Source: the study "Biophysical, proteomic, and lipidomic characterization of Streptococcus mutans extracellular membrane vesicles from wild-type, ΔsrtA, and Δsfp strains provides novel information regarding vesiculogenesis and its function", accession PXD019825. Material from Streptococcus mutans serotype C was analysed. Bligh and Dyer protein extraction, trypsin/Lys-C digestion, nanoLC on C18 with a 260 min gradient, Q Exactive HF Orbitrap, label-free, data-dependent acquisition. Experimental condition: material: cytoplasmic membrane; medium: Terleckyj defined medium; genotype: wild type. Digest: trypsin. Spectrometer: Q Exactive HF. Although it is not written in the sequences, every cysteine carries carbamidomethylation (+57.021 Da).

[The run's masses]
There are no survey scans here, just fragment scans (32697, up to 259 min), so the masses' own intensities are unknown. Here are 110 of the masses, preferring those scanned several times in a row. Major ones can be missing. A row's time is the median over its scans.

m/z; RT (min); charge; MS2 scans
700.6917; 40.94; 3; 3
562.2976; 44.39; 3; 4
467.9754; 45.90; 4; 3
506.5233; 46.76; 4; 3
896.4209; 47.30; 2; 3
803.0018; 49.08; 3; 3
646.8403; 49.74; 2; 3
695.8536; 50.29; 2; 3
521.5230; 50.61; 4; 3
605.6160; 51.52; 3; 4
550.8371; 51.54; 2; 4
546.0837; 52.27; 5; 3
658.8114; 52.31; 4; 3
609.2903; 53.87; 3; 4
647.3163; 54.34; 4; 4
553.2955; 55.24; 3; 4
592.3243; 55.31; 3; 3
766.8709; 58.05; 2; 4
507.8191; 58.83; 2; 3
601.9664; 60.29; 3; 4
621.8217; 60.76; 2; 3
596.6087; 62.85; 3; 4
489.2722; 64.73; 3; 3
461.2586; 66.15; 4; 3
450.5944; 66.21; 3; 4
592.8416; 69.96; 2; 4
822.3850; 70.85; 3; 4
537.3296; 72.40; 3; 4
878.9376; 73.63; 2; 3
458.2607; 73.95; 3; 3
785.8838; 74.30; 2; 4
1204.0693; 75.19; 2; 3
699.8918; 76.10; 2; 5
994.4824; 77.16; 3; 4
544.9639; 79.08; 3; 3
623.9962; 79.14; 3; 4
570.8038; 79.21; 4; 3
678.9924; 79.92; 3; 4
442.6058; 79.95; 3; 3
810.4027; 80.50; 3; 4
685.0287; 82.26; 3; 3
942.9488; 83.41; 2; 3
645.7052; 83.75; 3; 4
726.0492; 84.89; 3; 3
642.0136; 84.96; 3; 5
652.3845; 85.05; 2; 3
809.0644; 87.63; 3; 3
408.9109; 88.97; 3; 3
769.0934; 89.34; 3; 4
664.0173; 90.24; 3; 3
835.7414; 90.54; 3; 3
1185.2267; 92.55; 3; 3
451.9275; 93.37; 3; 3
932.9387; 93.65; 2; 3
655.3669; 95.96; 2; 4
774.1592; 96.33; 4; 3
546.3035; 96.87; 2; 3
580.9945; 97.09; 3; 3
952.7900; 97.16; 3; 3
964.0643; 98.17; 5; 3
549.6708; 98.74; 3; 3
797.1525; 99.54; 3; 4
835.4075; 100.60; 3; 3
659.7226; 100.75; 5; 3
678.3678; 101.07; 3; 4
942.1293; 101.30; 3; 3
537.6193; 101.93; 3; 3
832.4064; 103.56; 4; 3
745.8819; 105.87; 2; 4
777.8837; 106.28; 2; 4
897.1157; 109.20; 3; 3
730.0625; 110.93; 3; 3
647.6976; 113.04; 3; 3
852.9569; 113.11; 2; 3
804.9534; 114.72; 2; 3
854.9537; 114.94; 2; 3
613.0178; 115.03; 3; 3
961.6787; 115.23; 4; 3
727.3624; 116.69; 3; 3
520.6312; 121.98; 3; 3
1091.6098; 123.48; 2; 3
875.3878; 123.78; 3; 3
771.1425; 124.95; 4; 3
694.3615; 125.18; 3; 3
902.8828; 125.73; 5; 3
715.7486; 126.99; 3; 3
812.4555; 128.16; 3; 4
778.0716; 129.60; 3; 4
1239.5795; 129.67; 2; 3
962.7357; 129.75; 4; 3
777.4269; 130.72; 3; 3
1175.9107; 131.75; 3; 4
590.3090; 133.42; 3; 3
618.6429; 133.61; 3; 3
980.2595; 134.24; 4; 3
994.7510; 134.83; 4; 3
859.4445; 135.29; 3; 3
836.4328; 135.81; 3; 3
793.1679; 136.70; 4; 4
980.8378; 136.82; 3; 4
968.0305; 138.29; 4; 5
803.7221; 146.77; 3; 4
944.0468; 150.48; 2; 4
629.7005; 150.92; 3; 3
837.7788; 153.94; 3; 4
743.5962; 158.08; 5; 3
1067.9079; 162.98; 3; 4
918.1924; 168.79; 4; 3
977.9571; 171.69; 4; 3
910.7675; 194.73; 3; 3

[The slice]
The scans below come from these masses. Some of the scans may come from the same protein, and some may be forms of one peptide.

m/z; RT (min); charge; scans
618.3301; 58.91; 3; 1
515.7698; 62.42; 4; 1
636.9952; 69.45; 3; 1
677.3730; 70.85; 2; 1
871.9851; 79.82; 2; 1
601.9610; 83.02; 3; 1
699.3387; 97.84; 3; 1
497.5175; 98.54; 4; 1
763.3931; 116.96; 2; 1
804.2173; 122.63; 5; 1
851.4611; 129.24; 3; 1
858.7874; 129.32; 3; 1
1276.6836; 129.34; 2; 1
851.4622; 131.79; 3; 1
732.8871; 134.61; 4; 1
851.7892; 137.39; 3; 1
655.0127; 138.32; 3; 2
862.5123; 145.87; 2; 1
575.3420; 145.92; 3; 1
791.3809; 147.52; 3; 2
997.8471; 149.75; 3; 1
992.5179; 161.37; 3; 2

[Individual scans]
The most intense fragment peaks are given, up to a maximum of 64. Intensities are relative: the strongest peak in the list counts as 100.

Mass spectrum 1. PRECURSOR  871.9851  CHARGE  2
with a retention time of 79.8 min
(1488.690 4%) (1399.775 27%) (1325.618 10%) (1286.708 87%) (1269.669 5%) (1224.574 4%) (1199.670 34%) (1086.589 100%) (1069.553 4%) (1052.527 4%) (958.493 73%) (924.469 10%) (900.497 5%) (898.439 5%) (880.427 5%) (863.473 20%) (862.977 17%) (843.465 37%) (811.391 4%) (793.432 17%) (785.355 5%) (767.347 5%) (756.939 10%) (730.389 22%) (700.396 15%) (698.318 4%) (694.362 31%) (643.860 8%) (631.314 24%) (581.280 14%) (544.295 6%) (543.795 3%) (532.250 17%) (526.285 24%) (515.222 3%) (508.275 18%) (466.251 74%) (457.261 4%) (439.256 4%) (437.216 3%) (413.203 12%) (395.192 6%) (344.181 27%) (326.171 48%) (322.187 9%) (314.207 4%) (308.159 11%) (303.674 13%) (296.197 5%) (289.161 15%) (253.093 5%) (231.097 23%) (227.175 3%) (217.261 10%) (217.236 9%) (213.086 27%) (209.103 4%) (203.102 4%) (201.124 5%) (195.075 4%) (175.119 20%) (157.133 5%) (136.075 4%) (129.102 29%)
Putative peptide: ETILSIKDLVVNENR
Reliability: near certain
Peak assignments:
(1488.690 4%)[?] (1399.775 27%)[y12] (1325.618 10%)[?] (1286.708 87%)[y11] (1269.669 5%)[y11-17] (1224.574 4%)[?] (1199.670 34%)[y10] (1086.589 100%)[y9] (1069.553 4%)[y9-17] (1052.527 4%)[?] (958.493 73%)[y8] (924.469 10%)[?] (900.497 5%)[b8] (898.439 5%)[?] (880.427 5%)[?] (863.473 20%)[precursor-17(2+)] (862.977 17%)[precursor-18(2+)] (843.465 37%)[y7] (811.391 4%)[?] (793.432 17%)[?] (785.355 5%)[?] (767.347 5%)[?] (756.939 10%)[y13(2+)] (730.389 22%)[y6] (700.396 15%)[y12(2+)] (698.318 4%)[?] (694.362 31%)[?] (643.860 8%)[y11(2+)] (631.314 24%)[y5] (581.280 14%)[?] (544.295 6%)[b5] (543.795 3%)[y9(2+)] (532.250 17%)[y4] (526.285 24%)[b5-18] (515.222 3%)[y4-17] (508.275 18%)[?] (466.251 74%)[?] (457.261 4%)[b4] (439.256 4%)[b4-18] (437.216 3%)[?] (413.203 12%)[?] (395.192 6%)[?] (344.181 27%)[b3] (326.171 48%)[b3-18] (322.187 9%)[?] (314.207 4%)[internal ILS] (308.159 11%)[?] (303.674 13%)[?] (296.197 5%)[internal ILS-18] (289.161 15%)[y2] (253.093 5%)[?] (231.097 23%)[b2] (227.175 3%)[internal IL] (217.261 10%)[?] (217.236 9%)[?] (213.086 27%)[b2-18] (209.103 4%)[?] (203.102 4%)[a2] (201.124 5%)[internal LS] (195.075 4%)[?] (175.119 20%)[y1] (157.133 5%)[?] (136.075 4%)[?] (129.102 29%)[?]

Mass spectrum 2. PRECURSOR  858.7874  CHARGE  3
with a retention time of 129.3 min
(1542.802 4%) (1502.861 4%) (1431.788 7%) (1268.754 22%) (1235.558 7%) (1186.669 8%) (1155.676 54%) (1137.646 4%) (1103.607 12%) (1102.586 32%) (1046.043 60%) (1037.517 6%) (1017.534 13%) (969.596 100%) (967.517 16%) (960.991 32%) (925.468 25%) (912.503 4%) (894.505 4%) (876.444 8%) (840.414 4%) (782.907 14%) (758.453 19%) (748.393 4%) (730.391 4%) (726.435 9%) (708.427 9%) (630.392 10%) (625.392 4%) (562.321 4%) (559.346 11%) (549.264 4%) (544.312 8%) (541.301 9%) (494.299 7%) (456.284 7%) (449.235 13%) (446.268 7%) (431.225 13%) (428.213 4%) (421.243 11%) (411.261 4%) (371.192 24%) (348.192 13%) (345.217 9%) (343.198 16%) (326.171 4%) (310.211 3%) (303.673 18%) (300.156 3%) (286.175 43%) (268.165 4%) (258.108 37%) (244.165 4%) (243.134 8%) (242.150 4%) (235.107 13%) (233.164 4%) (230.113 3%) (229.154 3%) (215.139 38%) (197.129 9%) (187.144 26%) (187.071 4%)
Putative peptide: AGEIIGIAGIDGNGQSELVQAITGLR with a sodium ion in place of a proton (+21.982 Da); the site is not settled
Reliability: very likely
Peak assignments:
(1542.802 4%)[y15] (1502.861 4%)[?] (1431.788 7%)[?] (1268.754 22%)[?] (1235.558 7%)[?] (1186.669 8%)[y11] (1155.676 54%)[?] (1137.646 4%)[?] (1103.607 12%)[?] (1102.586 32%)[y22(2+)] (1046.043 60%)[y21(2+)] (1037.517 6%)[y21-17(2+)] (1017.534 13%)[y20(2+)] (969.596 100%)[?] (967.517 16%)[?] (960.991 32%)[y19(2+)] (925.468 25%)[y18(2+)] (912.503 4%)[?] (894.505 4%)[?] (876.444 8%)[?] (840.414 4%)[y16(2+)] (782.907 14%)[?] (758.453 19%)[y7] (748.393 4%)[?] (730.391 4%)[?] (726.435 9%)[?] (708.427 9%)[?] (630.392 10%)[y6] (625.392 4%)[?] (562.321 4%)[?] (559.346 11%)[y5] (549.264 4%)[?] (544.312 8%)[?] (541.301 9%)[b6] (494.299 7%)[?] (456.284 7%)[?] (449.235 13%)[?] (446.268 7%)[y4] (431.225 13%)[?] (428.213 4%)[?] (421.243 11%)[?] (411.261 4%)[?] (371.192 24%)[b4] (348.192 13%)[?] (345.217 9%)[?] (343.198 16%)[a4] (326.171 4%)[?] (310.211 3%)[?] (303.673 18%)[?] (300.156 3%)[internal GEI] (286.175 43%)[internal AIT] (268.165 4%)[internal AIT-18] (258.108 37%)[b3] (244.165 4%)[?] (243.134 8%)[?] (242.150 4%)[internal GIA] (235.107 13%)[?] (233.164 4%)[?] (230.113 3%)[a3] (229.154 3%)[?] (215.139 38%)[?] (197.129 9%)[?] (187.144 26%)[?] (187.071 4%)[?]

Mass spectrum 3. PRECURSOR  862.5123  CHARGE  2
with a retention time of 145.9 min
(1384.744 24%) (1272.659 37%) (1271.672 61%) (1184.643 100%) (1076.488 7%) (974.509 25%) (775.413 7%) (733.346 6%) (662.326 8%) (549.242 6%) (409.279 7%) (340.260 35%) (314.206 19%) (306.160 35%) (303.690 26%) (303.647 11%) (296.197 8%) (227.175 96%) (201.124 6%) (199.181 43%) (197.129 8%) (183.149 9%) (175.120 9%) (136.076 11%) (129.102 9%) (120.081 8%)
Putative peptide: LLLLSPIAQIIQDMR
Reliability: near certain
Peak assignments:
(1384.744 24%)[y12] (1272.659 37%)[?] (1271.672 61%)[y11] (1184.643 100%)[y10] (1076.488 7%)[?] (974.509 25%)[y8] (775.413 7%)[y6] (733.346 6%)[?] (662.326 8%)[y5] (549.242 6%)[y4] (409.279 7%)[?] (340.260 35%)[b3] (314.206 19%)[internal LLS] (306.160 35%)[y2] (303.690 26%)[?] (303.647 11%)[?] (296.197 8%)[internal LLS-18] (227.175 96%)[b2] (201.124 6%)[internal LS] (199.181 43%)[a2] (197.129 8%)[?] (183.149 9%)[?] (175.120 9%)[y1] (136.076 11%)[?] (129.102 9%)[?] (120.081 8%)[?]

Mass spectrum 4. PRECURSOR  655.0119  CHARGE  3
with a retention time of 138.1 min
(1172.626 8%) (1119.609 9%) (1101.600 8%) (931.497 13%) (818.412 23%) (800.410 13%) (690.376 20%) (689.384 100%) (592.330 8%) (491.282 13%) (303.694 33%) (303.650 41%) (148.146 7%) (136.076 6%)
Putative peptide: STLMNMLAGLLEPTSGSIK
Reliability: very likely
Peak assignments:
(1172.626 8%)[y12] (1119.609 9%)[?] (1101.600 8%)[y11] (931.497 13%)[y9] (818.412 23%)[y8] (800.410 13%)[y8-18] (690.376 20%)[?] (689.384 100%)[y7] (592.330 8%)[y6] (491.282 13%)[y5] (303.694 33%)[?] (303.650 41%)[?] (148.146 7%)[?] (136.076 6%)[?]

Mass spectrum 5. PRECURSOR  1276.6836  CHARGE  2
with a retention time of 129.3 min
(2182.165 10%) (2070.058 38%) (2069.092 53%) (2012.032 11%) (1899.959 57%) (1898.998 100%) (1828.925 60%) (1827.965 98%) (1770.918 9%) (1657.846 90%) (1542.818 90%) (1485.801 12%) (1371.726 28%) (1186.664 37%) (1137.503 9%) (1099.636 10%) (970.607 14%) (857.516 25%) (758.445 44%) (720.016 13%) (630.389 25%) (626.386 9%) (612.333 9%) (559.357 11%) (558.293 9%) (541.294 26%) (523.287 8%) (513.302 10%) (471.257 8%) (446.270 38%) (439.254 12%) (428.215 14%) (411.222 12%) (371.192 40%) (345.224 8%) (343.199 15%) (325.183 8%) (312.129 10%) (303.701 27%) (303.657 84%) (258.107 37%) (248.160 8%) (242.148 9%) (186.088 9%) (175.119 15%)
Against scan 2, the neutral mass is about 21.99 Da lighter. Recurring here: that scan's b4, b6, y4, y5, y6, y7, y11 and y15.
Putative peptide: AGEIIGIAGIDGNGQSELVQAITGLR
Reliability: near certain
Peak assignments:
(2182.165 10%)[y22] (2070.058 38%)[?] (2069.092 53%)[y21] (2012.032 11%)[?] (1899.959 57%)[?] (1898.998 100%)[y19] (1828.925 60%)[?] (1827.965 98%)[y18] (1770.918 9%)[y17] (1657.846 90%)[y16] (1542.818 90%)[y15] (1485.801 12%)[y14] (1371.726 28%)[?] (1186.664 37%)[y11] (1137.503 9%)[?] (1099.636 10%)[y10] (970.607 14%)[y9] (857.516 25%)[y8] (758.445 44%)[y7] (720.016 13%)[?] (630.389 25%)[y6] (626.386 9%)[?] (612.333 9%)[?] (559.357 11%)[y5] (558.293 9%)[?] (541.294 26%)[b6] (523.287 8%)[b6-18] (513.302 10%)[a6] (471.257 8%)[?] (446.270 38%)[y4] (439.254 12%)[?] (428.215 14%)[?] (411.222 12%)[?] (371.192 40%)[b4] (345.224 8%)[y3] (343.199 15%)[a4] (325.183 8%)[?] (312.129 10%)[?] (303.701 27%)[?] (303.657 84%)[?] (258.107 37%)[b3] (248.160 8%)[?] (242.148 9%)[internal GIA] (186.088 9%)[internal GQ] (175.119 15%)[y1]

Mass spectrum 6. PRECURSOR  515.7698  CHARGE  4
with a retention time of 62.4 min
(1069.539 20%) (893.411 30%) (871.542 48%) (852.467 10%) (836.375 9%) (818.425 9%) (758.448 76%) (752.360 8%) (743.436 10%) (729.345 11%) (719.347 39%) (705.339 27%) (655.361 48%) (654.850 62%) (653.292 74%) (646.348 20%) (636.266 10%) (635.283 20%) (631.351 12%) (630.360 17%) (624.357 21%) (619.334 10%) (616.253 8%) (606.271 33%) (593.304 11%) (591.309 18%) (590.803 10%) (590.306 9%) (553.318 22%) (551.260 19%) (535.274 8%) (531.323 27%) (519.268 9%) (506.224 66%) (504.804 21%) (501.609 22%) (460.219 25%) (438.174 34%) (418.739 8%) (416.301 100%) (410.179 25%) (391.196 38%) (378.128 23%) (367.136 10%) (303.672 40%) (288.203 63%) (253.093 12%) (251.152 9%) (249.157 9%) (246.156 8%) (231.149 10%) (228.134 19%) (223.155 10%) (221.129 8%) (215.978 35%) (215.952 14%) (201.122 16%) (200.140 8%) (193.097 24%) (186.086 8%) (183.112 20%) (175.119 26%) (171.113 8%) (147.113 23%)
Putative peptide: KFDDFVANDHINLDLRK
Reliability: near certain
Peak assignments:
(1069.539 20%)[?] (893.411 30%)[?] (871.542 48%)[y7] (852.467 10%)[?] (836.375 9%)[?] (818.425 9%)[?] (758.448 76%)[y6] (752.360 8%)[b6] (743.436 10%)[?] (729.345 11%)[?] (719.347 39%)[?] (705.339 27%)[?] (655.361 48%)[?] (654.850 62%)[y11(2+)] (653.292 74%)[b5] (646.348 20%)[y11-17(2+)] (636.266 10%)[b5-17] (635.283 20%)[b5-18] (631.351 12%)[?] (630.360 17%)[?] (624.357 21%)[?] (619.334 10%)[y10(2+)] (616.253 8%)[?] (606.271 33%)[?] (593.304 11%)[?] (591.309 18%)[?] (590.803 10%)[?] (590.306 9%)[?] (553.318 22%)[?] (551.260 19%)[?] (535.274 8%)[?] (531.323 27%)[y4] (519.268 9%)[?] (506.224 66%)[b4] (504.804 21%)[y8(2+)] (501.609 22%)[?] (460.219 25%)[b8-18(2+)] (438.174 34%)[internal ANDH] (418.739 8%)[?] (416.301 100%)[y3] (410.179 25%)[?] (391.196 38%)[b3] (378.128 23%)[internal FDD] (367.136 10%)[internal NDH] (303.672 40%)[?] (288.203 63%)[?] (253.093 12%)[internal DH] (251.152 9%)[internal HI] (249.157 9%)[?] (246.156 8%)[?] (231.149 10%)[?] (228.134 19%)[internal IN] (223.155 10%)[internal HI-28] (221.129 8%)[?] (215.978 35%)[?] (215.952 14%)[?] (201.122 16%)[?] (200.140 8%)[y3-17(2+)] (193.097 24%)[?] (186.086 8%)[internal AN] (183.112 20%)[?] (175.119 26%)[?] (171.113 8%)[internal VA] (147.113 23%)[y1]

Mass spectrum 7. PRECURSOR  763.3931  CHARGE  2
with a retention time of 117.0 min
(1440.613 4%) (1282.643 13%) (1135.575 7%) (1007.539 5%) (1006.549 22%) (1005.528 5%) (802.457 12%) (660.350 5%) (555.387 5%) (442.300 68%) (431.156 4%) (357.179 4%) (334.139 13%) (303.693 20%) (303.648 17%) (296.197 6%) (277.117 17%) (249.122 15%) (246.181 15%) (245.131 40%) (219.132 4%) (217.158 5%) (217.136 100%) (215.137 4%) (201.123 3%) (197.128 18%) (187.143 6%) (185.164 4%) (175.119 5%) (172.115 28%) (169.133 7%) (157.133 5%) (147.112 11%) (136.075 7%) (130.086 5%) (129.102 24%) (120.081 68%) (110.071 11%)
Putative peptide: MIFEGFDMLPVVK
Reliability: near certain
Peak assignments:
(1440.613 4%)[?] (1282.643 13%)[?] (1135.575 7%)[?] (1007.539 5%)[?] (1006.549 22%)[?] (1005.528 5%)[y9] (802.457 12%)[?] (660.350 5%)[?] (555.387 5%)[y5] (442.300 68%)[y4] (431.156 4%)[?] (357.179 4%)[?] (334.139 13%)[internal FEG] (303.693 20%)[?] (303.648 17%)[?] (296.197 6%)[internal PVV] (277.117 17%)[internal FE] (249.122 15%)[internal FE-28] (246.181 15%)[y2] (245.131 40%)[b2] (219.132 4%)[?] (217.158 5%)[?] (217.136 100%)[a2] (215.137 4%)[?] (201.123 3%)[?] (197.128 18%)[internal PV] (187.143 6%)[?] (185.164 4%)[?] (175.119 5%)[?] (172.115 28%)[?] (169.133 7%)[internal PV-28] (157.133 5%)[?] (147.112 11%)[y1] (136.075 7%)[?] (130.086 5%)[y1-17] (129.102 24%)[y1-18] (120.081 68%)[imm F] (110.071 11%)[?]

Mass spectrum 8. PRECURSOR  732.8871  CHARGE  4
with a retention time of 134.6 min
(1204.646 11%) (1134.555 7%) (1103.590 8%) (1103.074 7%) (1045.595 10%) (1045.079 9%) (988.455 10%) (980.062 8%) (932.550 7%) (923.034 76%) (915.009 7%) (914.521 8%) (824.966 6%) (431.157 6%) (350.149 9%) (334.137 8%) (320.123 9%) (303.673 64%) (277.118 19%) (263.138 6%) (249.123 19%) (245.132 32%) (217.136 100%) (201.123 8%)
Putative peptide: MIFEGFDMLPVVKEDYSLLGVITRR
Reliability: toss-up
Peak assignments:
(1204.646 11%)[y21(2+)] (1134.555 7%)[b20-17(2+)] (1103.590 8%)[?] (1103.074 7%)[?] (1045.595 10%)[?] (1045.079 9%)[y18(2+)] (988.455 10%)[?] (980.062 8%)[?] (932.550 7%)[?] (923.034 76%)[y16(2+)] (915.009 7%)[?] (914.521 8%)[y16-17(2+)] (824.966 6%)[y14(2+)] (431.157 6%)[?] (350.149 9%)[?] (334.137 8%)[internal FEG] (320.123 9%)[internal GFD] (303.673 64%)[?] (277.118 19%)[internal FE] (263.138 6%)[?] (249.123 19%)[internal FE-28] (245.132 32%)[b2] (217.136 100%)[a2] (201.123 8%)[internal SL]

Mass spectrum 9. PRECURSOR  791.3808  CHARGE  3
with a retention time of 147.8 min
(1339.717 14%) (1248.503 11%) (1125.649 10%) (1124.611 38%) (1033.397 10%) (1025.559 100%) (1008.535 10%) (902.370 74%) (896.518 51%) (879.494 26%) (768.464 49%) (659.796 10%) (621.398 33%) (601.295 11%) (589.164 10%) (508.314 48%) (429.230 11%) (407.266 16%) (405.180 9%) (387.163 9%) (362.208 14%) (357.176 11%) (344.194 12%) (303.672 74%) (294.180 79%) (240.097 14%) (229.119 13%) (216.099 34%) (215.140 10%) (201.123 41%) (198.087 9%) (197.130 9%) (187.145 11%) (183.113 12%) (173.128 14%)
Putative peptide: LSLDEDNDMSQVEQFLTIFK
Reliability: near certain
Peak assignments:
(1339.717 14%)[y11] (1248.503 11%)[b11] (1125.649 10%)[?] (1124.611 38%)[?] (1033.397 10%)[b9] (1025.559 100%)[y8] (1008.535 10%)[y8-17] (902.370 74%)[b8] (896.518 51%)[y7] (879.494 26%)[y7-17] (768.464 49%)[y6] (659.796 10%)[?] (621.398 33%)[y5] (601.295 11%)[?] (589.164 10%)[?] (508.314 48%)[y4] (429.230 11%)[b4] (407.266 16%)[y3] (405.180 9%)[?] (387.163 9%)[?] (362.208 14%)[internal FLT] (357.176 11%)[internal QVE] (344.194 12%)[internal FLT-18] (303.672 74%)[?] (294.180 79%)[y2] (240.097 14%)[?] (229.119 13%)[internal LD] (216.099 34%)[internal SQ] (215.140 10%)[internal LT] (201.123 41%)[b2] (198.087 9%)[internal SQ-18] (197.130 9%)[internal LT-18] (187.145 11%)[internal LT-28] (183.113 12%)[b2-18] (173.128 14%)[a2]

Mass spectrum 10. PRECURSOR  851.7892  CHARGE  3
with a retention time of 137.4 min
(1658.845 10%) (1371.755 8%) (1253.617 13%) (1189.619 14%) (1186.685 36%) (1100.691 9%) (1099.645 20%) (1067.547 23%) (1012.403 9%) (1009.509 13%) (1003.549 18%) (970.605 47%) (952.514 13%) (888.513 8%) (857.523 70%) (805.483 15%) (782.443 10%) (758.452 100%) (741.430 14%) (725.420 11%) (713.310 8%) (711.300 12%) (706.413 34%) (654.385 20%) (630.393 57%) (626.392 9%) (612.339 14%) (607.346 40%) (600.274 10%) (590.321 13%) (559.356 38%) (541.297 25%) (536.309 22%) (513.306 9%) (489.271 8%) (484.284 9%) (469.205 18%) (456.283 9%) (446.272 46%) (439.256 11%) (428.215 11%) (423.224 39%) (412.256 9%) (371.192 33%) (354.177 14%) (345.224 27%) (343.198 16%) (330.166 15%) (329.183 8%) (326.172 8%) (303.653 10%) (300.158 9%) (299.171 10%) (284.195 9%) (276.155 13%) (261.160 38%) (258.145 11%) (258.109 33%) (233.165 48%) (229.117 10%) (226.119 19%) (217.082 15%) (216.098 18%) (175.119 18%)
Compared with scan 5, this peptide measures about 0.99 Da heavier. Shared peaks include scan 5's y4, y5, y6, y7, y8, y9, y10 and y11. Moved by the same mass: that scan's y16 to 1658.845.
Putative peptide: AGEIIGIAGIDGN[Deamidated]GQSELVQAITGLR
Reliability: very likely
Peak assignments:
(1658.845 10%)[y16] (1371.755 8%)[y13] (1253.617 13%)[?] (1189.619 14%)[?] (1186.685 36%)[y11] (1100.691 9%)[?] (1099.645 20%)[y10] (1067.547 23%)[?] (1012.403 9%)[?] (1009.509 13%)[?] (1003.549 18%)[?] (970.605 47%)[y9] (952.514 13%)[?] (888.513 8%)[?] (857.523 70%)[y8] (805.483 15%)[?] (782.443 10%)[b9] (758.452 100%)[y7] (741.430 14%)[y7-17] (725.420 11%)[b8] (713.310 8%)[?] (711.300 12%)[?] (706.413 34%)[?] (654.385 20%)[b7] (630.393 57%)[y6] (626.392 9%)[?] (612.339 14%)[?] (607.346 40%)[?] (600.274 10%)[?] (590.321 13%)[?] (559.356 38%)[y5] (541.297 25%)[b6] (536.309 22%)[?] (513.306 9%)[a6] (489.271 8%)[?] (484.284 9%)[b5] (469.205 18%)[?] (456.283 9%)[a5] (446.272 46%)[y4] (439.256 11%)[?] (428.215 11%)[?] (423.224 39%)[?] (412.256 9%)[internal LVQA] (371.192 33%)[b4] (354.177 14%)[?] (345.224 27%)[y3] (343.198 16%)[a4] (330.166 15%)[internal SEL] (329.183 8%)[?] (326.172 8%)[?] (303.653 10%)[?] (300.158 9%)[internal GEI] (299.171 10%)[internal VQA] (284.195 9%)[internal IIG] (276.155 13%)[?] (261.160 38%)[?] (258.145 11%)[?] (258.109 33%)[b3] (233.165 48%)[?] (229.117 10%)[internal ID] (226.119 19%)[?] (217.082 15%)[internal SE] (216.098 18%)[internal QS] (175.119 18%)[y1]

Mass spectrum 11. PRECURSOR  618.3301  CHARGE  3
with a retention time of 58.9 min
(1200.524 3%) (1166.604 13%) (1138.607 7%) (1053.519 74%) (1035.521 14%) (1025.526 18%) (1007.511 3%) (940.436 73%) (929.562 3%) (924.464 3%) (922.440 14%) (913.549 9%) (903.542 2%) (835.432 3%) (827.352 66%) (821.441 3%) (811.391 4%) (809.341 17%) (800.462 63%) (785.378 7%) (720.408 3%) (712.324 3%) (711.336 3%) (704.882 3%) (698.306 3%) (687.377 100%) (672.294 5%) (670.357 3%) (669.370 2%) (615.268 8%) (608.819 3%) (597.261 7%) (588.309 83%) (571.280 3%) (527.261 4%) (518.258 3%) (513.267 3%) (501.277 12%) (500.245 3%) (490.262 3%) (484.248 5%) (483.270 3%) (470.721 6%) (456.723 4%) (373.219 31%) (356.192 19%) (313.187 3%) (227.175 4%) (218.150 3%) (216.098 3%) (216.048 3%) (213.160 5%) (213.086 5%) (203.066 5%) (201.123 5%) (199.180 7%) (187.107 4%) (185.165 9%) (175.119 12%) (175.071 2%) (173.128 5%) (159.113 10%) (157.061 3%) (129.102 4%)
Putative peptide: EVDRDPDLLIVSQPTR
Reliability: near certain
Peak assignments:
(1200.524 3%)[?] (1166.604 13%)[b10] (1138.607 7%)[a10] (1053.519 74%)[b9] (1035.521 14%)[?] (1025.526 18%)[a9] (1007.511 3%)[?] (940.436 73%)[b8] (929.562 3%)[?] (924.464 3%)[?] (922.440 14%)[?] (913.549 9%)[y8] (903.542 2%)[?] (835.432 3%)[?] (827.352 66%)[b7] (821.441 3%)[?] (811.391 4%)[?] (809.341 17%)[b7-18] (800.462 63%)[y7] (785.378 7%)[?] (720.408 3%)[?] (712.324 3%)[b6] (711.336 3%)[?] (704.882 3%)[?] (698.306 3%)[?] (687.377 100%)[y6] (672.294 5%)[?] (670.357 3%)[y6-17] (669.370 2%)[y6-18] (615.268 8%)[b5] (608.819 3%)[?] (597.261 7%)[b5-18] (588.309 83%)[y5] (571.280 3%)[y5-17] (527.261 4%)[b9(2+)] (518.258 3%)[b9-18(2+)] (513.267 3%)[?] (501.277 12%)[y4] (500.245 3%)[b4] (490.262 3%)[?] (484.248 5%)[y4-17] (483.270 3%)[y4-18] (470.721 6%)[b8(2+)] (456.723 4%)[?] (373.219 31%)[y3] (356.192 19%)[y3-17] (313.187 3%)[?] (227.175 4%)[internal LL] (218.150 3%)[?] (216.098 3%)[internal SQ] (216.048 3%)[?] (213.160 5%)[internal IV] (213.086 5%)[internal DP] (203.066 5%)[?] (201.123 5%)[a2] (199.180 7%)[internal LL-28] (187.107 4%)[internal VS] (185.165 9%)[internal IV-28] (175.119 12%)[y1] (175.071 2%)[?] (173.128 5%)[?] (159.113 10%)[internal VS-28] (157.061 3%)[?] (129.102 4%)[?]

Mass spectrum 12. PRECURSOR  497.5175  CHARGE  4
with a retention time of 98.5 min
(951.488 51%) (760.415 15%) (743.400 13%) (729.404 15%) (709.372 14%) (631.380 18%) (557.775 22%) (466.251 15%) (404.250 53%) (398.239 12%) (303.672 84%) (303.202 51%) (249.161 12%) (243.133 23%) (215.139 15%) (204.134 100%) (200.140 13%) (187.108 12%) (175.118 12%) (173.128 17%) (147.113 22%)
Putative peptide: SKHQDILEYLENLTVGK
Reliability: near certain
Peak assignments:
(951.488 51%)[b8] (760.415 15%)[y7] (743.400 13%)[y7-17] (729.404 15%)[?] (709.372 14%)[b6] (631.380 18%)[y6] (557.775 22%)[b9(2+)] (466.251 15%)[?] (404.250 53%)[y4] (398.239 12%)[?] (303.672 84%)[?] (303.202 51%)[y3] (249.161 12%)[?] (243.133 23%)[internal LE] (215.139 15%)[internal LT] (204.134 100%)[y2] (200.140 13%)[?] (187.108 12%)[y2-17] (175.118 12%)[?] (173.128 17%)[?] (147.113 22%)[y1]

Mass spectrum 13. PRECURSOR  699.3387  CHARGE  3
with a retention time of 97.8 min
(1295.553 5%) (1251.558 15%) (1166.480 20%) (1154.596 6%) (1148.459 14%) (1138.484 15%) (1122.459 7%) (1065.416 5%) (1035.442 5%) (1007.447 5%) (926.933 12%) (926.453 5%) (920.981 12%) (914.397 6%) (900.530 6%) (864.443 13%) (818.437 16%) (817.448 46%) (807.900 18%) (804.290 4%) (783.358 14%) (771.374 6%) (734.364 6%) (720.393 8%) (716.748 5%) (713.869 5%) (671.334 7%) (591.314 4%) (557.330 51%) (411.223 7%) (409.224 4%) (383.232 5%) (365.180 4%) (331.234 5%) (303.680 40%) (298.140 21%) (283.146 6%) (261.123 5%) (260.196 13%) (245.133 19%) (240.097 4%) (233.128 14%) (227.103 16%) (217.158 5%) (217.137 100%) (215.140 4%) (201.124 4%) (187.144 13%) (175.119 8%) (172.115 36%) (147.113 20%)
Putative peptide: no reliable match

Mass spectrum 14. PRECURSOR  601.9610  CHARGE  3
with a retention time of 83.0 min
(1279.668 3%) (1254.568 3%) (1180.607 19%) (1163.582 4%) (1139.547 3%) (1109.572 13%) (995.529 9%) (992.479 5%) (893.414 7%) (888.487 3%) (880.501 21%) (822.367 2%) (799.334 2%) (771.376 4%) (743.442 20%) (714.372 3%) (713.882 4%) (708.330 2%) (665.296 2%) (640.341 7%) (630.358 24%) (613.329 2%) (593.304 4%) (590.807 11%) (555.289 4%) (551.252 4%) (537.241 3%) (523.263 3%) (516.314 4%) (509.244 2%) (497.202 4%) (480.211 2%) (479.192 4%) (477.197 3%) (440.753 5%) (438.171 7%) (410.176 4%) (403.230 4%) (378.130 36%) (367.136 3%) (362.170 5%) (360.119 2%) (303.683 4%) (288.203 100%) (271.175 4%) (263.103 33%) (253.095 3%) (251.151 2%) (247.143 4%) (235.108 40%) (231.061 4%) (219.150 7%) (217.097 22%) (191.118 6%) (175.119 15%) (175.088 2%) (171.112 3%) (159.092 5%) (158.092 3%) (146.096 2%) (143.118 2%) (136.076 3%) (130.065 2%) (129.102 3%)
Putative peptide: FDDFVANDHINLDLR
Reliability: near certain
Peak assignments:
(1279.668 3%)[y11] (1254.568 3%)[?] (1180.607 19%)[y10] (1163.582 4%)[y10-17] (1139.547 3%)[?] (1109.572 13%)[y9] (995.529 9%)[y8] (992.479 5%)[?] (893.414 7%)[?] (888.487 3%)[?] (880.501 21%)[y7] (822.367 2%)[?] (799.334 2%)[?] (771.376 4%)[?] (743.442 20%)[y6] (714.372 3%)[?] (713.882 4%)[y12(2+)] (708.330 2%)[?] (665.296 2%)[?] (640.341 7%)[y11(2+)] (630.358 24%)[y5] (613.329 2%)[y5-17] (593.304 4%)[?] (590.807 11%)[y10(2+)] (555.289 4%)[y9(2+)] (551.252 4%)[?] (537.241 3%)[?] (523.263 3%)[?] (516.314 4%)[y4] (509.244 2%)[?] (497.202 4%)[?] (480.211 2%)[?] (479.192 4%)[?] (477.197 3%)[internal DDFV] (440.753 5%)[y7(2+)] (438.171 7%)[internal ANDH] (410.176 4%)[?] (403.230 4%)[y3] (378.130 36%)[b3] (367.136 3%)[internal NDH] (362.170 5%)[internal DFV] (360.119 2%)[b3-18] (303.683 4%)[?] (288.203 100%)[y2] (271.175 4%)[y2-17] (263.103 33%)[b2] (253.095 3%)[internal DH] (251.151 2%)[internal HI] (247.143 4%)[internal FV] (235.108 40%)[a2] (231.061 4%)[internal DD] (219.150 7%)[internal FV-28] (217.097 22%)[?] (191.118 6%)[?] (175.119 15%)[y1] (175.088 2%)[?] (171.112 3%)[internal VA] (159.092 5%)[?] (158.092 3%)[y1-17] (146.096 2%)[?] (143.118 2%)[internal VA-28] (136.076 3%)[?] (130.065 2%)[?] (129.102 3%)[?]

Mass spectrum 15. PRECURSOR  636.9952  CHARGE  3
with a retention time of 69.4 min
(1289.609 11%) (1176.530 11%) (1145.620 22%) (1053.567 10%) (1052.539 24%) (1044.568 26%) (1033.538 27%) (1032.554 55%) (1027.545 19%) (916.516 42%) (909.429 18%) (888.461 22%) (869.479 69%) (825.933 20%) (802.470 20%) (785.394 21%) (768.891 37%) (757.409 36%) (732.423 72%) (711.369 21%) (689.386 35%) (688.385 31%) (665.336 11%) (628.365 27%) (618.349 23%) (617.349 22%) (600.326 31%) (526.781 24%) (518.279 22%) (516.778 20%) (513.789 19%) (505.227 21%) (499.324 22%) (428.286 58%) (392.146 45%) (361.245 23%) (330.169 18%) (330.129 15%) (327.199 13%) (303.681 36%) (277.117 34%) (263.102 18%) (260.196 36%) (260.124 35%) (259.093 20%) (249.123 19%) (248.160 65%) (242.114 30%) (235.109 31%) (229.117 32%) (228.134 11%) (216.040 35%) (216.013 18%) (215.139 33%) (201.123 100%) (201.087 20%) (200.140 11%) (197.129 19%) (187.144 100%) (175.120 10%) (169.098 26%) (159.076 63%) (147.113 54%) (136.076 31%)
Putative peptide: SATLDFEIYHGSQVITK
Reliability: near certain
Peak assignments:
(1289.609 11%)[?] (1176.530 11%)[?] (1145.620 22%)[y10] (1053.567 10%)[?] (1052.539 24%)[?] (1044.568 26%)[?] (1033.538 27%)[?] (1032.554 55%)[y9] (1027.545 19%)[?] (916.516 42%)[?] (909.429 18%)[?] (888.461 22%)[?] (869.479 69%)[y8] (825.933 20%)[?] (802.470 20%)[?] (785.394 21%)[?] (768.891 37%)[y13(2+)] (757.409 36%)[?] (732.423 72%)[y7] (711.369 21%)[y12(2+)] (689.386 35%)[?] (688.385 31%)[?] (665.336 11%)[?] (628.365 27%)[?] (618.349 23%)[?] (617.349 22%)[?] (600.326 31%)[?] (526.781 24%)[?] (518.279 22%)[?] (516.778 20%)[y9(2+)] (513.789 19%)[?] (505.227 21%)[internal LDFE] (499.324 22%)[?] (428.286 58%)[?] (392.146 45%)[internal DFE] (361.245 23%)[y3] (330.169 18%)[?] (330.129 15%)[?] (327.199 13%)[?] (303.681 36%)[?] (277.117 34%)[?] (263.102 18%)[?] (260.196 36%)[?] (260.124 35%)[b3] (259.093 20%)[?] (249.123 19%)[?] (248.160 65%)[y2] (242.114 30%)[b3-18] (235.109 31%)[?] (229.117 32%)[?] (228.134 11%)[?] (216.040 35%)[?] (216.013 18%)[?] (215.139 33%)[?] (201.123 100%)[?] (201.087 20%)[?] (200.140 11%)[?] (197.129 19%)[?] (187.144 100%)[?] (175.120 10%)[?] (169.098 26%)[?] (159.076 63%)[b2] (147.113 54%)[y1] (136.076 31%)[imm Y]
Likely interfering peptide: KPAAHVFTAEFEAEEMEEAPAIK (4+, m/z 637.06): y2 260.196, y4 428.286, y5 499.324, y6 628.365, y7 757.409

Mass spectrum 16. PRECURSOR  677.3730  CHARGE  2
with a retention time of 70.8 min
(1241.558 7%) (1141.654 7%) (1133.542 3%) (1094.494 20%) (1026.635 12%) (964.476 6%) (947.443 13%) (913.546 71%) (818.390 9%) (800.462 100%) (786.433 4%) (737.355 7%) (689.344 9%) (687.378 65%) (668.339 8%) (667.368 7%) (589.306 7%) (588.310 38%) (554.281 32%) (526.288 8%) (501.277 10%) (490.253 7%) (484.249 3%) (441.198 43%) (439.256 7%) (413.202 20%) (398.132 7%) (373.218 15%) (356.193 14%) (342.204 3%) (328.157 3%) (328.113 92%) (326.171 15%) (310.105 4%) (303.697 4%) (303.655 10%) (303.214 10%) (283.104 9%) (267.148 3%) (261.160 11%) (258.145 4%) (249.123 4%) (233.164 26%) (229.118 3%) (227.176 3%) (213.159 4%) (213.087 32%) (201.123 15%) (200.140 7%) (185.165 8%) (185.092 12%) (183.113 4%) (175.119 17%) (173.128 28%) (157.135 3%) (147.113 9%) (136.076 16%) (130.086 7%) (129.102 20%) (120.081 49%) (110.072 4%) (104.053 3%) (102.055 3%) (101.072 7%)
Relative to scan 11, the neutral mass is about 499.24 Da lighter. Shared peaks include that scan's y1, y3, y4, y5, y6, y7 and y8. Moved by the same mass: that scan's b6 to 213.087 (b2 here), b7 to 328.113 (b3 here), b8 to 441.198 (b4 here), b9 to 554.281 (b5 here), b10 to 667.368 (b6 here).
Putative peptide: DPDLLIVSQPTR
Reliability: near certain
Peak assignments:
(1241.558 7%)[?] (1141.654 7%)[y10] (1133.542 3%)[?] (1094.494 20%)[?] (1026.635 12%)[y9] (964.476 6%)[?] (947.443 13%)[?] (913.546 71%)[y8] (818.390 9%)[?] (800.462 100%)[y7] (786.433 4%)[?] (737.355 7%)[?] (689.344 9%)[?] (687.378 65%)[y6] (668.339 8%)[?] (667.368 7%)[b6] (589.306 7%)[?] (588.310 38%)[y5] (554.281 32%)[b5] (526.288 8%)[a5] (501.277 10%)[y4] (490.253 7%)[?] (484.249 3%)[y4-17] (441.198 43%)[b4] (439.256 7%)[internal PDLL] (413.202 20%)[a4] (398.132 7%)[?] (373.218 15%)[y3] (356.193 14%)[y3-17] (342.204 3%)[internal DLL] (328.157 3%)[?] (328.113 92%)[b3] (326.171 15%)[internal PDL] (310.105 4%)[b3-18] (303.697 4%)[?] (303.655 10%)[?] (303.214 10%)[?] (283.104 9%)[?] (267.148 3%)[?] (261.160 11%)[?] (258.145 4%)[?] (249.123 4%)[?] (233.164 26%)[?] (229.118 3%)[internal DL] (227.176 3%)[internal LL] (213.159 4%)[internal IV] (213.087 32%)[b2] (201.123 15%)[internal DL-28] (200.140 7%)[?] (185.165 8%)[internal IV-28] (185.092 12%)[a2] (183.113 4%)[?] (175.119 17%)[y1] (173.128 28%)[?] (157.135 3%)[?] (147.113 9%)[?] (136.076 16%)[?] (130.086 7%)[?] (129.102 20%)[?] (120.081 49%)[?] (110.072 4%)[?] (104.053 3%)[?] (102.055 3%)[?] (101.072 7%)[imm Q]
Likely interfering peptide: IFFEEAQLDDK (2+, m/z 677.83): y1 147.113, b2 261.160, y4 490.253, y6 689.344, b6 737.355, y7 818.390, y9 1094.494

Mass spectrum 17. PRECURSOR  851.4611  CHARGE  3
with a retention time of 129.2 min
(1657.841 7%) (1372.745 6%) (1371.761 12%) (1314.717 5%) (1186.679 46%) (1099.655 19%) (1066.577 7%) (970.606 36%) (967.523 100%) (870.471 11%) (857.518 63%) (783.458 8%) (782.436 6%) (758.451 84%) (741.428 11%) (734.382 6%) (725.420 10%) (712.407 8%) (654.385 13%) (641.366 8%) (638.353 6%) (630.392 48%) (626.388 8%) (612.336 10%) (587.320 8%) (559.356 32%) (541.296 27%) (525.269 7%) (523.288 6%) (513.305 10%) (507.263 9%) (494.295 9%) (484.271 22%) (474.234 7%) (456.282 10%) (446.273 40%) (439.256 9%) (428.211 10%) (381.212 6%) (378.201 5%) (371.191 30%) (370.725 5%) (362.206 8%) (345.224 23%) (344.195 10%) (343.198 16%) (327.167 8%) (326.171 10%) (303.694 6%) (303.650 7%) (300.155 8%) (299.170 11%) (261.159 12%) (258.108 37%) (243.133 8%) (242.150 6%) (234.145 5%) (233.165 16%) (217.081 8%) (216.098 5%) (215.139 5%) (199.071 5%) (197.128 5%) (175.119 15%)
Same neutral mass as scan 5, at another charge and at about the same time. Recurring here: that scan's y5, y6, y7, y8, y9, y10, y11 and y16.
Putative peptide: AGEIIGIAGIDGNGQSELVQAITGLR
Reliability: near certain
Peak assignments:
(1657.841 7%)[y16] (1372.745 6%)[?] (1371.761 12%)[y13] (1314.717 5%)[y12] (1186.679 46%)[y11] (1099.655 19%)[y10] (1066.577 7%)[?] (970.606 36%)[y9] (967.523 100%)[?] (870.471 11%)[?] (857.518 63%)[y8] (783.458 8%)[?] (782.436 6%)[b9] (758.451 84%)[y7] (741.428 11%)[y7-17] (734.382 6%)[?] (725.420 10%)[b8] (712.407 8%)[?] (654.385 13%)[b7] (641.366 8%)[?] (638.353 6%)[?] (630.392 48%)[y6] (626.388 8%)[a7] (612.336 10%)[?] (587.320 8%)[?] (559.356 32%)[y5] (541.296 27%)[b6] (525.269 7%)[?] (523.288 6%)[b6-18] (513.305 10%)[a6] (507.263 9%)[?] (494.295 9%)[?] (484.271 22%)[b5] (474.234 7%)[?] (456.282 10%)[a5] (446.273 40%)[y4] (439.256 9%)[?] (428.211 10%)[?] (381.212 6%)[?] (378.201 5%)[?] (371.191 30%)[b4] (370.725 5%)[y7-18(2+)] (362.206 8%)[?] (345.224 23%)[y3] (344.195 10%)[?] (343.198 16%)[a4] (327.167 8%)[?] (326.171 10%)[?] (303.694 6%)[?] (303.650 7%)[?] (300.155 8%)[internal GEI] (299.170 11%)[internal VQA] (261.159 12%)[?] (258.108 37%)[b3] (243.133 8%)[internal EI] (242.150 6%)[internal GIA] (234.145 5%)[?] (233.165 16%)[?] (217.081 8%)[internal SE] (216.098 5%)[internal QS] (215.139 5%)[internal IT] (199.071 5%)[internal SE-18] (197.128 5%)[internal IT-18] (175.119 15%)[y1]
Likely interfering peptide: FLTYIFNSNTSEAVPSAAFLFSK (3+, m/z 852.10): y2 234.145, b2 261.159, b3 362.206, y3 381.212, y4 494.295, b4 525.269, b5 638.353, y5 641.366, y8 870.471, y9 967.523

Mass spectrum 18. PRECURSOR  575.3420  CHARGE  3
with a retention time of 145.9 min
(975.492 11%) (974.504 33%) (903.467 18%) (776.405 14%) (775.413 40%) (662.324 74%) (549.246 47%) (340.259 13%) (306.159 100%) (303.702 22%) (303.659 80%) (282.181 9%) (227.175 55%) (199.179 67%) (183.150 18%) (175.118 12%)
Same neutral mass as scan 3, at another charge and at about the same time. Shared peaks include that scan's b2, b3, y1, y2, y4, y5, y6 and y8.
Putative peptide: LLLLSPIAQIIQDMR
Reliability: near certain
Peak assignments:
(975.492 11%)[?] (974.504 33%)[y8] (903.467 18%)[y7] (776.405 14%)[?] (775.413 40%)[y6] (662.324 74%)[y5] (549.246 47%)[y4] (340.259 13%)[b3] (306.159 100%)[y2] (303.702 22%)[?] (303.659 80%)[?] (282.181 9%)[internal PIA] (227.175 55%)[b2] (199.179 67%)[a2] (183.150 18%)[?] (175.118 12%)[y1]

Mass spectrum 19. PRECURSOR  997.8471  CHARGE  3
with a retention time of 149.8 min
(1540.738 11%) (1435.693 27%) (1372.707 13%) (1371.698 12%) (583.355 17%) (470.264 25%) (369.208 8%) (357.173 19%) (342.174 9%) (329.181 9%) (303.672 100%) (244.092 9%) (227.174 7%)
Putative peptide: GADILIFDEPTAVLTPSEIQELM[Oxidation]TIMK
Reliability: long shot
Alternative assignments: GADILIFDEPTAVLTPSEIQELMTIM[Oxidation]K [long shot]
The fragments leave the site open.
Peak assignments for the leading candidate:
(1540.738 11%)[?] (1435.693 27%)[y12] (1372.707 13%)[?] (1371.698 12%)[?] (583.355 17%)[b6] (470.264 25%)[b5] (369.208 8%)[?] (357.173 19%)[b4] (342.174 9%)[?] (329.181 9%)[a4] (303.672 100%)[?] (244.092 9%)[b3] (227.174 7%)[?]

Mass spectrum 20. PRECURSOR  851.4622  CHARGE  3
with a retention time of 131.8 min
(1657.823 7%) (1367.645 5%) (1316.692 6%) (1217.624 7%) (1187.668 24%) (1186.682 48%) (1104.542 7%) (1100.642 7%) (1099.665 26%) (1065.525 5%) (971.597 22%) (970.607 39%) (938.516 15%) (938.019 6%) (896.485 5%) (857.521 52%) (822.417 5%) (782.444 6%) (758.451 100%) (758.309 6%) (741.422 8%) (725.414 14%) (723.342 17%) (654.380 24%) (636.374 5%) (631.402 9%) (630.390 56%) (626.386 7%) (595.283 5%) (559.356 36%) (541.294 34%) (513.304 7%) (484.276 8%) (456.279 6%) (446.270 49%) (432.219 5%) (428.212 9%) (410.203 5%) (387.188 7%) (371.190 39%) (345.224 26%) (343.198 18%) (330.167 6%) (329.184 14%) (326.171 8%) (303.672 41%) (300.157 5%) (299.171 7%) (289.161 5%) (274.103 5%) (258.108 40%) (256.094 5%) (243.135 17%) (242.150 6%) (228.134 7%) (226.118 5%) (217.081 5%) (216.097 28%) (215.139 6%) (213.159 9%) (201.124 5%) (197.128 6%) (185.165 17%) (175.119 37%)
The same precursor as scan 17, but 3 min later. Shared peaks include scan 17's y4, y5, y6, y7, y8, y9, y11 and y16.
Putative peptide: AGEIIGIAGIDGNGQSELVQAITGLR
Reliability: near certain
Peak assignments:
(1657.823 7%)[y16] (1367.645 5%)[?] (1316.692 6%)[?] (1217.624 7%)[?] (1187.668 24%)[?] (1186.682 48%)[y11] (1104.542 7%)[?] (1100.642 7%)[?] (1099.665 26%)[?] (1065.525 5%)[?] (971.597 22%)[?] (970.607 39%)[y9] (938.516 15%)[?] (938.019 6%)[?] (896.485 5%)[?] (857.521 52%)[y8] (822.417 5%)[?] (782.444 6%)[b9] (758.451 100%)[y7] (758.309 6%)[?] (741.422 8%)[y7-17] (725.414 14%)[b8] (723.342 17%)[?] (654.380 24%)[b7] (636.374 5%)[b7-18] (631.402 9%)[?] (630.390 56%)[y6] (626.386 7%)[a7] (595.283 5%)[?] (559.356 36%)[y5] (541.294 34%)[b6] (513.304 7%)[a6] (484.276 8%)[b5] (456.279 6%)[a5] (446.270 49%)[y4] (432.219 5%)[?] (428.212 9%)[?] (410.203 5%)[?] (387.188 7%)[?] (371.190 39%)[b4] (345.224 26%)[y3] (343.198 18%)[a4] (330.167 6%)[internal SEL] (329.184 14%)[?] (326.171 8%)[?] (303.672 41%)[?] (300.157 5%)[internal GEI] (299.171 7%)[internal VQA] (289.161 5%)[?] (274.103 5%)[?] (258.108 40%)[b3] (256.094 5%)[?] (243.135 17%)[internal EI] (242.150 6%)[internal GIA] (228.134 7%)[internal VQ] (226.118 5%)[?] (217.081 5%)[internal SE] (216.097 28%)[internal QS] (215.139 6%)[internal IT] (213.159 9%)[internal LV] (201.124 5%)[?] (197.128 6%)[internal IT-18] (185.165 17%)[internal LV-28] (175.119 37%)[y1]

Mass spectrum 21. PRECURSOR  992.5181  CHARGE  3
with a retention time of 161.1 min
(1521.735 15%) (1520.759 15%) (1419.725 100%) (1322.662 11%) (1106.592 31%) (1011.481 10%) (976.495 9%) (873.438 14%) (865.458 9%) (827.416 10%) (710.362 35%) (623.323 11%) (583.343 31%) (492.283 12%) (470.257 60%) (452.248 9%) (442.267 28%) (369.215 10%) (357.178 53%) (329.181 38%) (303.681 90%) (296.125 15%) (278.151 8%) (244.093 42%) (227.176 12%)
Putative peptide: GADILIFDEPTAVLTPSEIQELMTIMK
Reliability: very likely
Peak assignments:
(1521.735 15%)[?] (1520.759 15%)[y13] (1419.725 100%)[y12] (1322.662 11%)[y11] (1106.592 31%)[y9] (1011.481 10%)[?] (976.495 9%)[y8-17] (873.438 14%)[?] (865.458 9%)[y7] (827.416 10%)[b8-18] (710.362 35%)[y12(2+)] (623.323 11%)[y5] (583.343 31%)[b6] (492.283 12%)[y4] (470.257 60%)[b5] (452.248 9%)[b5-18] (442.267 28%)[a5] (369.215 10%)[internal PTAV] (357.178 53%)[b4] (329.181 38%)[a4] (303.681 90%)[?] (296.125 15%)[?] (278.151 8%)[y2] (244.093 42%)[b3] (227.176 12%)[internal IL]

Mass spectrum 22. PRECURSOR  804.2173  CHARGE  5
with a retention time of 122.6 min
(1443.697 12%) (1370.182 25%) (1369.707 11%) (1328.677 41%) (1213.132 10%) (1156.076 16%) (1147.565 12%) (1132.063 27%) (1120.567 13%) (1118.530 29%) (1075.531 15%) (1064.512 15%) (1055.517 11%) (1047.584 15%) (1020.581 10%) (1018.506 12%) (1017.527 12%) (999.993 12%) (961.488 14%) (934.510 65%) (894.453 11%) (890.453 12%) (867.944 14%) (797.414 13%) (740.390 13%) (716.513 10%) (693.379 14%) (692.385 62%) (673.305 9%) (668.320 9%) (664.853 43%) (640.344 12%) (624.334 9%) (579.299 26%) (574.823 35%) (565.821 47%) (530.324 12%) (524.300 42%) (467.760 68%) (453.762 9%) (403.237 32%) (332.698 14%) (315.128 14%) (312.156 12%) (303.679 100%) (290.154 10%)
Putative peptide: HRDGLILELTMAENLALQTYYKDPLSHNGVLNYSK
Reliability: near certain
Peak assignments:
(1443.697 12%)[y13] (1370.182 25%)[?] (1369.707 11%)[y24(2+)] (1328.677 41%)[y12] (1213.132 10%)[?] (1156.076 16%)[y20(2+)] (1147.565 12%)[y20-17(2+)] (1132.063 27%)[?] (1120.567 13%)[y19(2+)] (1118.530 29%)[?] (1075.531 15%)[?] (1064.512 15%)[?] (1055.517 11%)[y18-17(2+)] (1047.584 15%)[b9] (1020.581 10%)[?] (1018.506 12%)[?] (1017.527 12%)[?] (999.993 12%)[y17(2+)] (961.488 14%)[?] (934.510 65%)[b8] (894.453 11%)[y8] (890.453 12%)[?] (867.944 14%)[y15(2+)] (797.414 13%)[b14(2+)] (740.390 13%)[b13(2+)] (716.513 10%)[?] (693.379 14%)[?] (692.385 62%)[b6] (673.305 9%)[?] (668.320 9%)[?] (664.853 43%)[y12(2+)] (640.344 12%)[b11(2+)] (624.334 9%)[y5] (579.299 26%)[b5] (574.823 35%)[b10(2+)] (565.821 47%)[b10-18(2+)] (530.324 12%)[?] (524.300 42%)[b9(2+)] (467.760 68%)[b8(2+)] (453.762 9%)[?] (403.237 32%)[b7(2+)] (332.698 14%)[?] (315.128 14%)[internal AEN] (312.156 12%)[?] (303.679 100%)[?] (290.154 10%)[b5(2+)]

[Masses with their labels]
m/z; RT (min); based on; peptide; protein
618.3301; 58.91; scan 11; EVDRDPDLLIVSQPTR; ABC transporter ATP-binding protein (A0AAX1K4I4)
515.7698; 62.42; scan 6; KFDDFVANDHINLDLRK; ABC transporter ATP-binding protein (A0AAX1K4I4)
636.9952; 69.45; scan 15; SATLDFEIYHGSQVITK; spxR
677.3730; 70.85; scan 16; DPDLLIVSQPTR; ABC transporter ATP-binding protein (A0AAX1K4I4)
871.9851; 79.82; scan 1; ETILSIKDLVVNENR; ABC transporter ATP-binding protein (A0AAX1K4I4)
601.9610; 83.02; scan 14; FDDFVANDHINLDLR; ABC transporter ATP-binding protein (A0AAX1K4I4)
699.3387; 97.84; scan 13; no label; -
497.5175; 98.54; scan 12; SKHQDILEYLENLTVGK; spxR
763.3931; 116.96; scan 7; MIFEGFDMLPVVK; spxR
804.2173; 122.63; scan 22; HRDGLILELTMAENLALQTYYKDPLSHNGVLNYSK; ABC transporter ATP-binding protein (A0AAX1K4I4)
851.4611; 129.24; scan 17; AGEIIGIAGIDGNGQSELVQAITGLR; ABC transporter ATP-binding protein (A0AAX1K4I4)
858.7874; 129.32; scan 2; AGEIIGIAGIDGNGQSELVQAITGLR with a sodium ion in place of a proton (+21.982 Da) (unlocalised); ABC transporter ATP-binding protein (A0AAX1K4I4)
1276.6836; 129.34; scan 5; AGEIIGIAGIDGNGQSELVQAITGLR; ABC transporter ATP-binding protein (A0AAX1K4I4)
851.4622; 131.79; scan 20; AGEIIGIAGIDGNGQSELVQAITGLR; ABC transporter ATP-binding protein (A0AAX1K4I4)
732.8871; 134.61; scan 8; MIFEGFDMLPVVKEDYSLLGVITRR (uncertain); spxR, if the peptide is right
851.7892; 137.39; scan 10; AGEIIGIAGIDGN[Deamidated]GQSELVQAITGLR; ABC transporter ATP-binding protein (A0AAX1K4I4)
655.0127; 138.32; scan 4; STLMNMLAGLLEPTSGSIK; ABC transporter ATP-binding protein (A0AAX1K4I4)
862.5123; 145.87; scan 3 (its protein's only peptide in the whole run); LLLLSPIAQIIQDMR; rgpCc (rests on one peptide)
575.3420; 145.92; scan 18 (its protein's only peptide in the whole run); LLLLSPIAQIIQDMR; rgpCc (rests on one peptide)
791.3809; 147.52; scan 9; LSLDEDNDMSQVEQFLTIFK; Aminotransferase (Q8DUR2)
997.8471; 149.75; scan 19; GADILIFDEPTAVLTPSEIQELM[Oxidation]TIMK (only a guess); ABC transporter ATP-binding protein (A0AAX1K4I4), if the peptide is right
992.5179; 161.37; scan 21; GADILIFDEPTAVLTPSEIQELMTIMK; ABC transporter ATP-binding protein (A0AAX1K4I4)

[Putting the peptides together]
- Scans 1, 2, 4, 5, 6, 10, 11, 14, 16, 17, 20, 21 and 22: 9 peptides of ABC transporter ATP-binding protein (IGS65_002670, A0AAX1K4I4). These scans cover residues 14-30, 45-63, 159-185, 255-269, 283-308, 343-377 and 416-431 of its 510 residues. Scan 19 may belong here too.
- Scans 7, 12 and 15: 3 peptides of CBS-HotDog domain-containing transcription factor SpxR (spxR, A0AAX1K305). These scans cover residues 2-18, 275-287 and 403-419 of its 427 residues. Scan 8 may belong here too.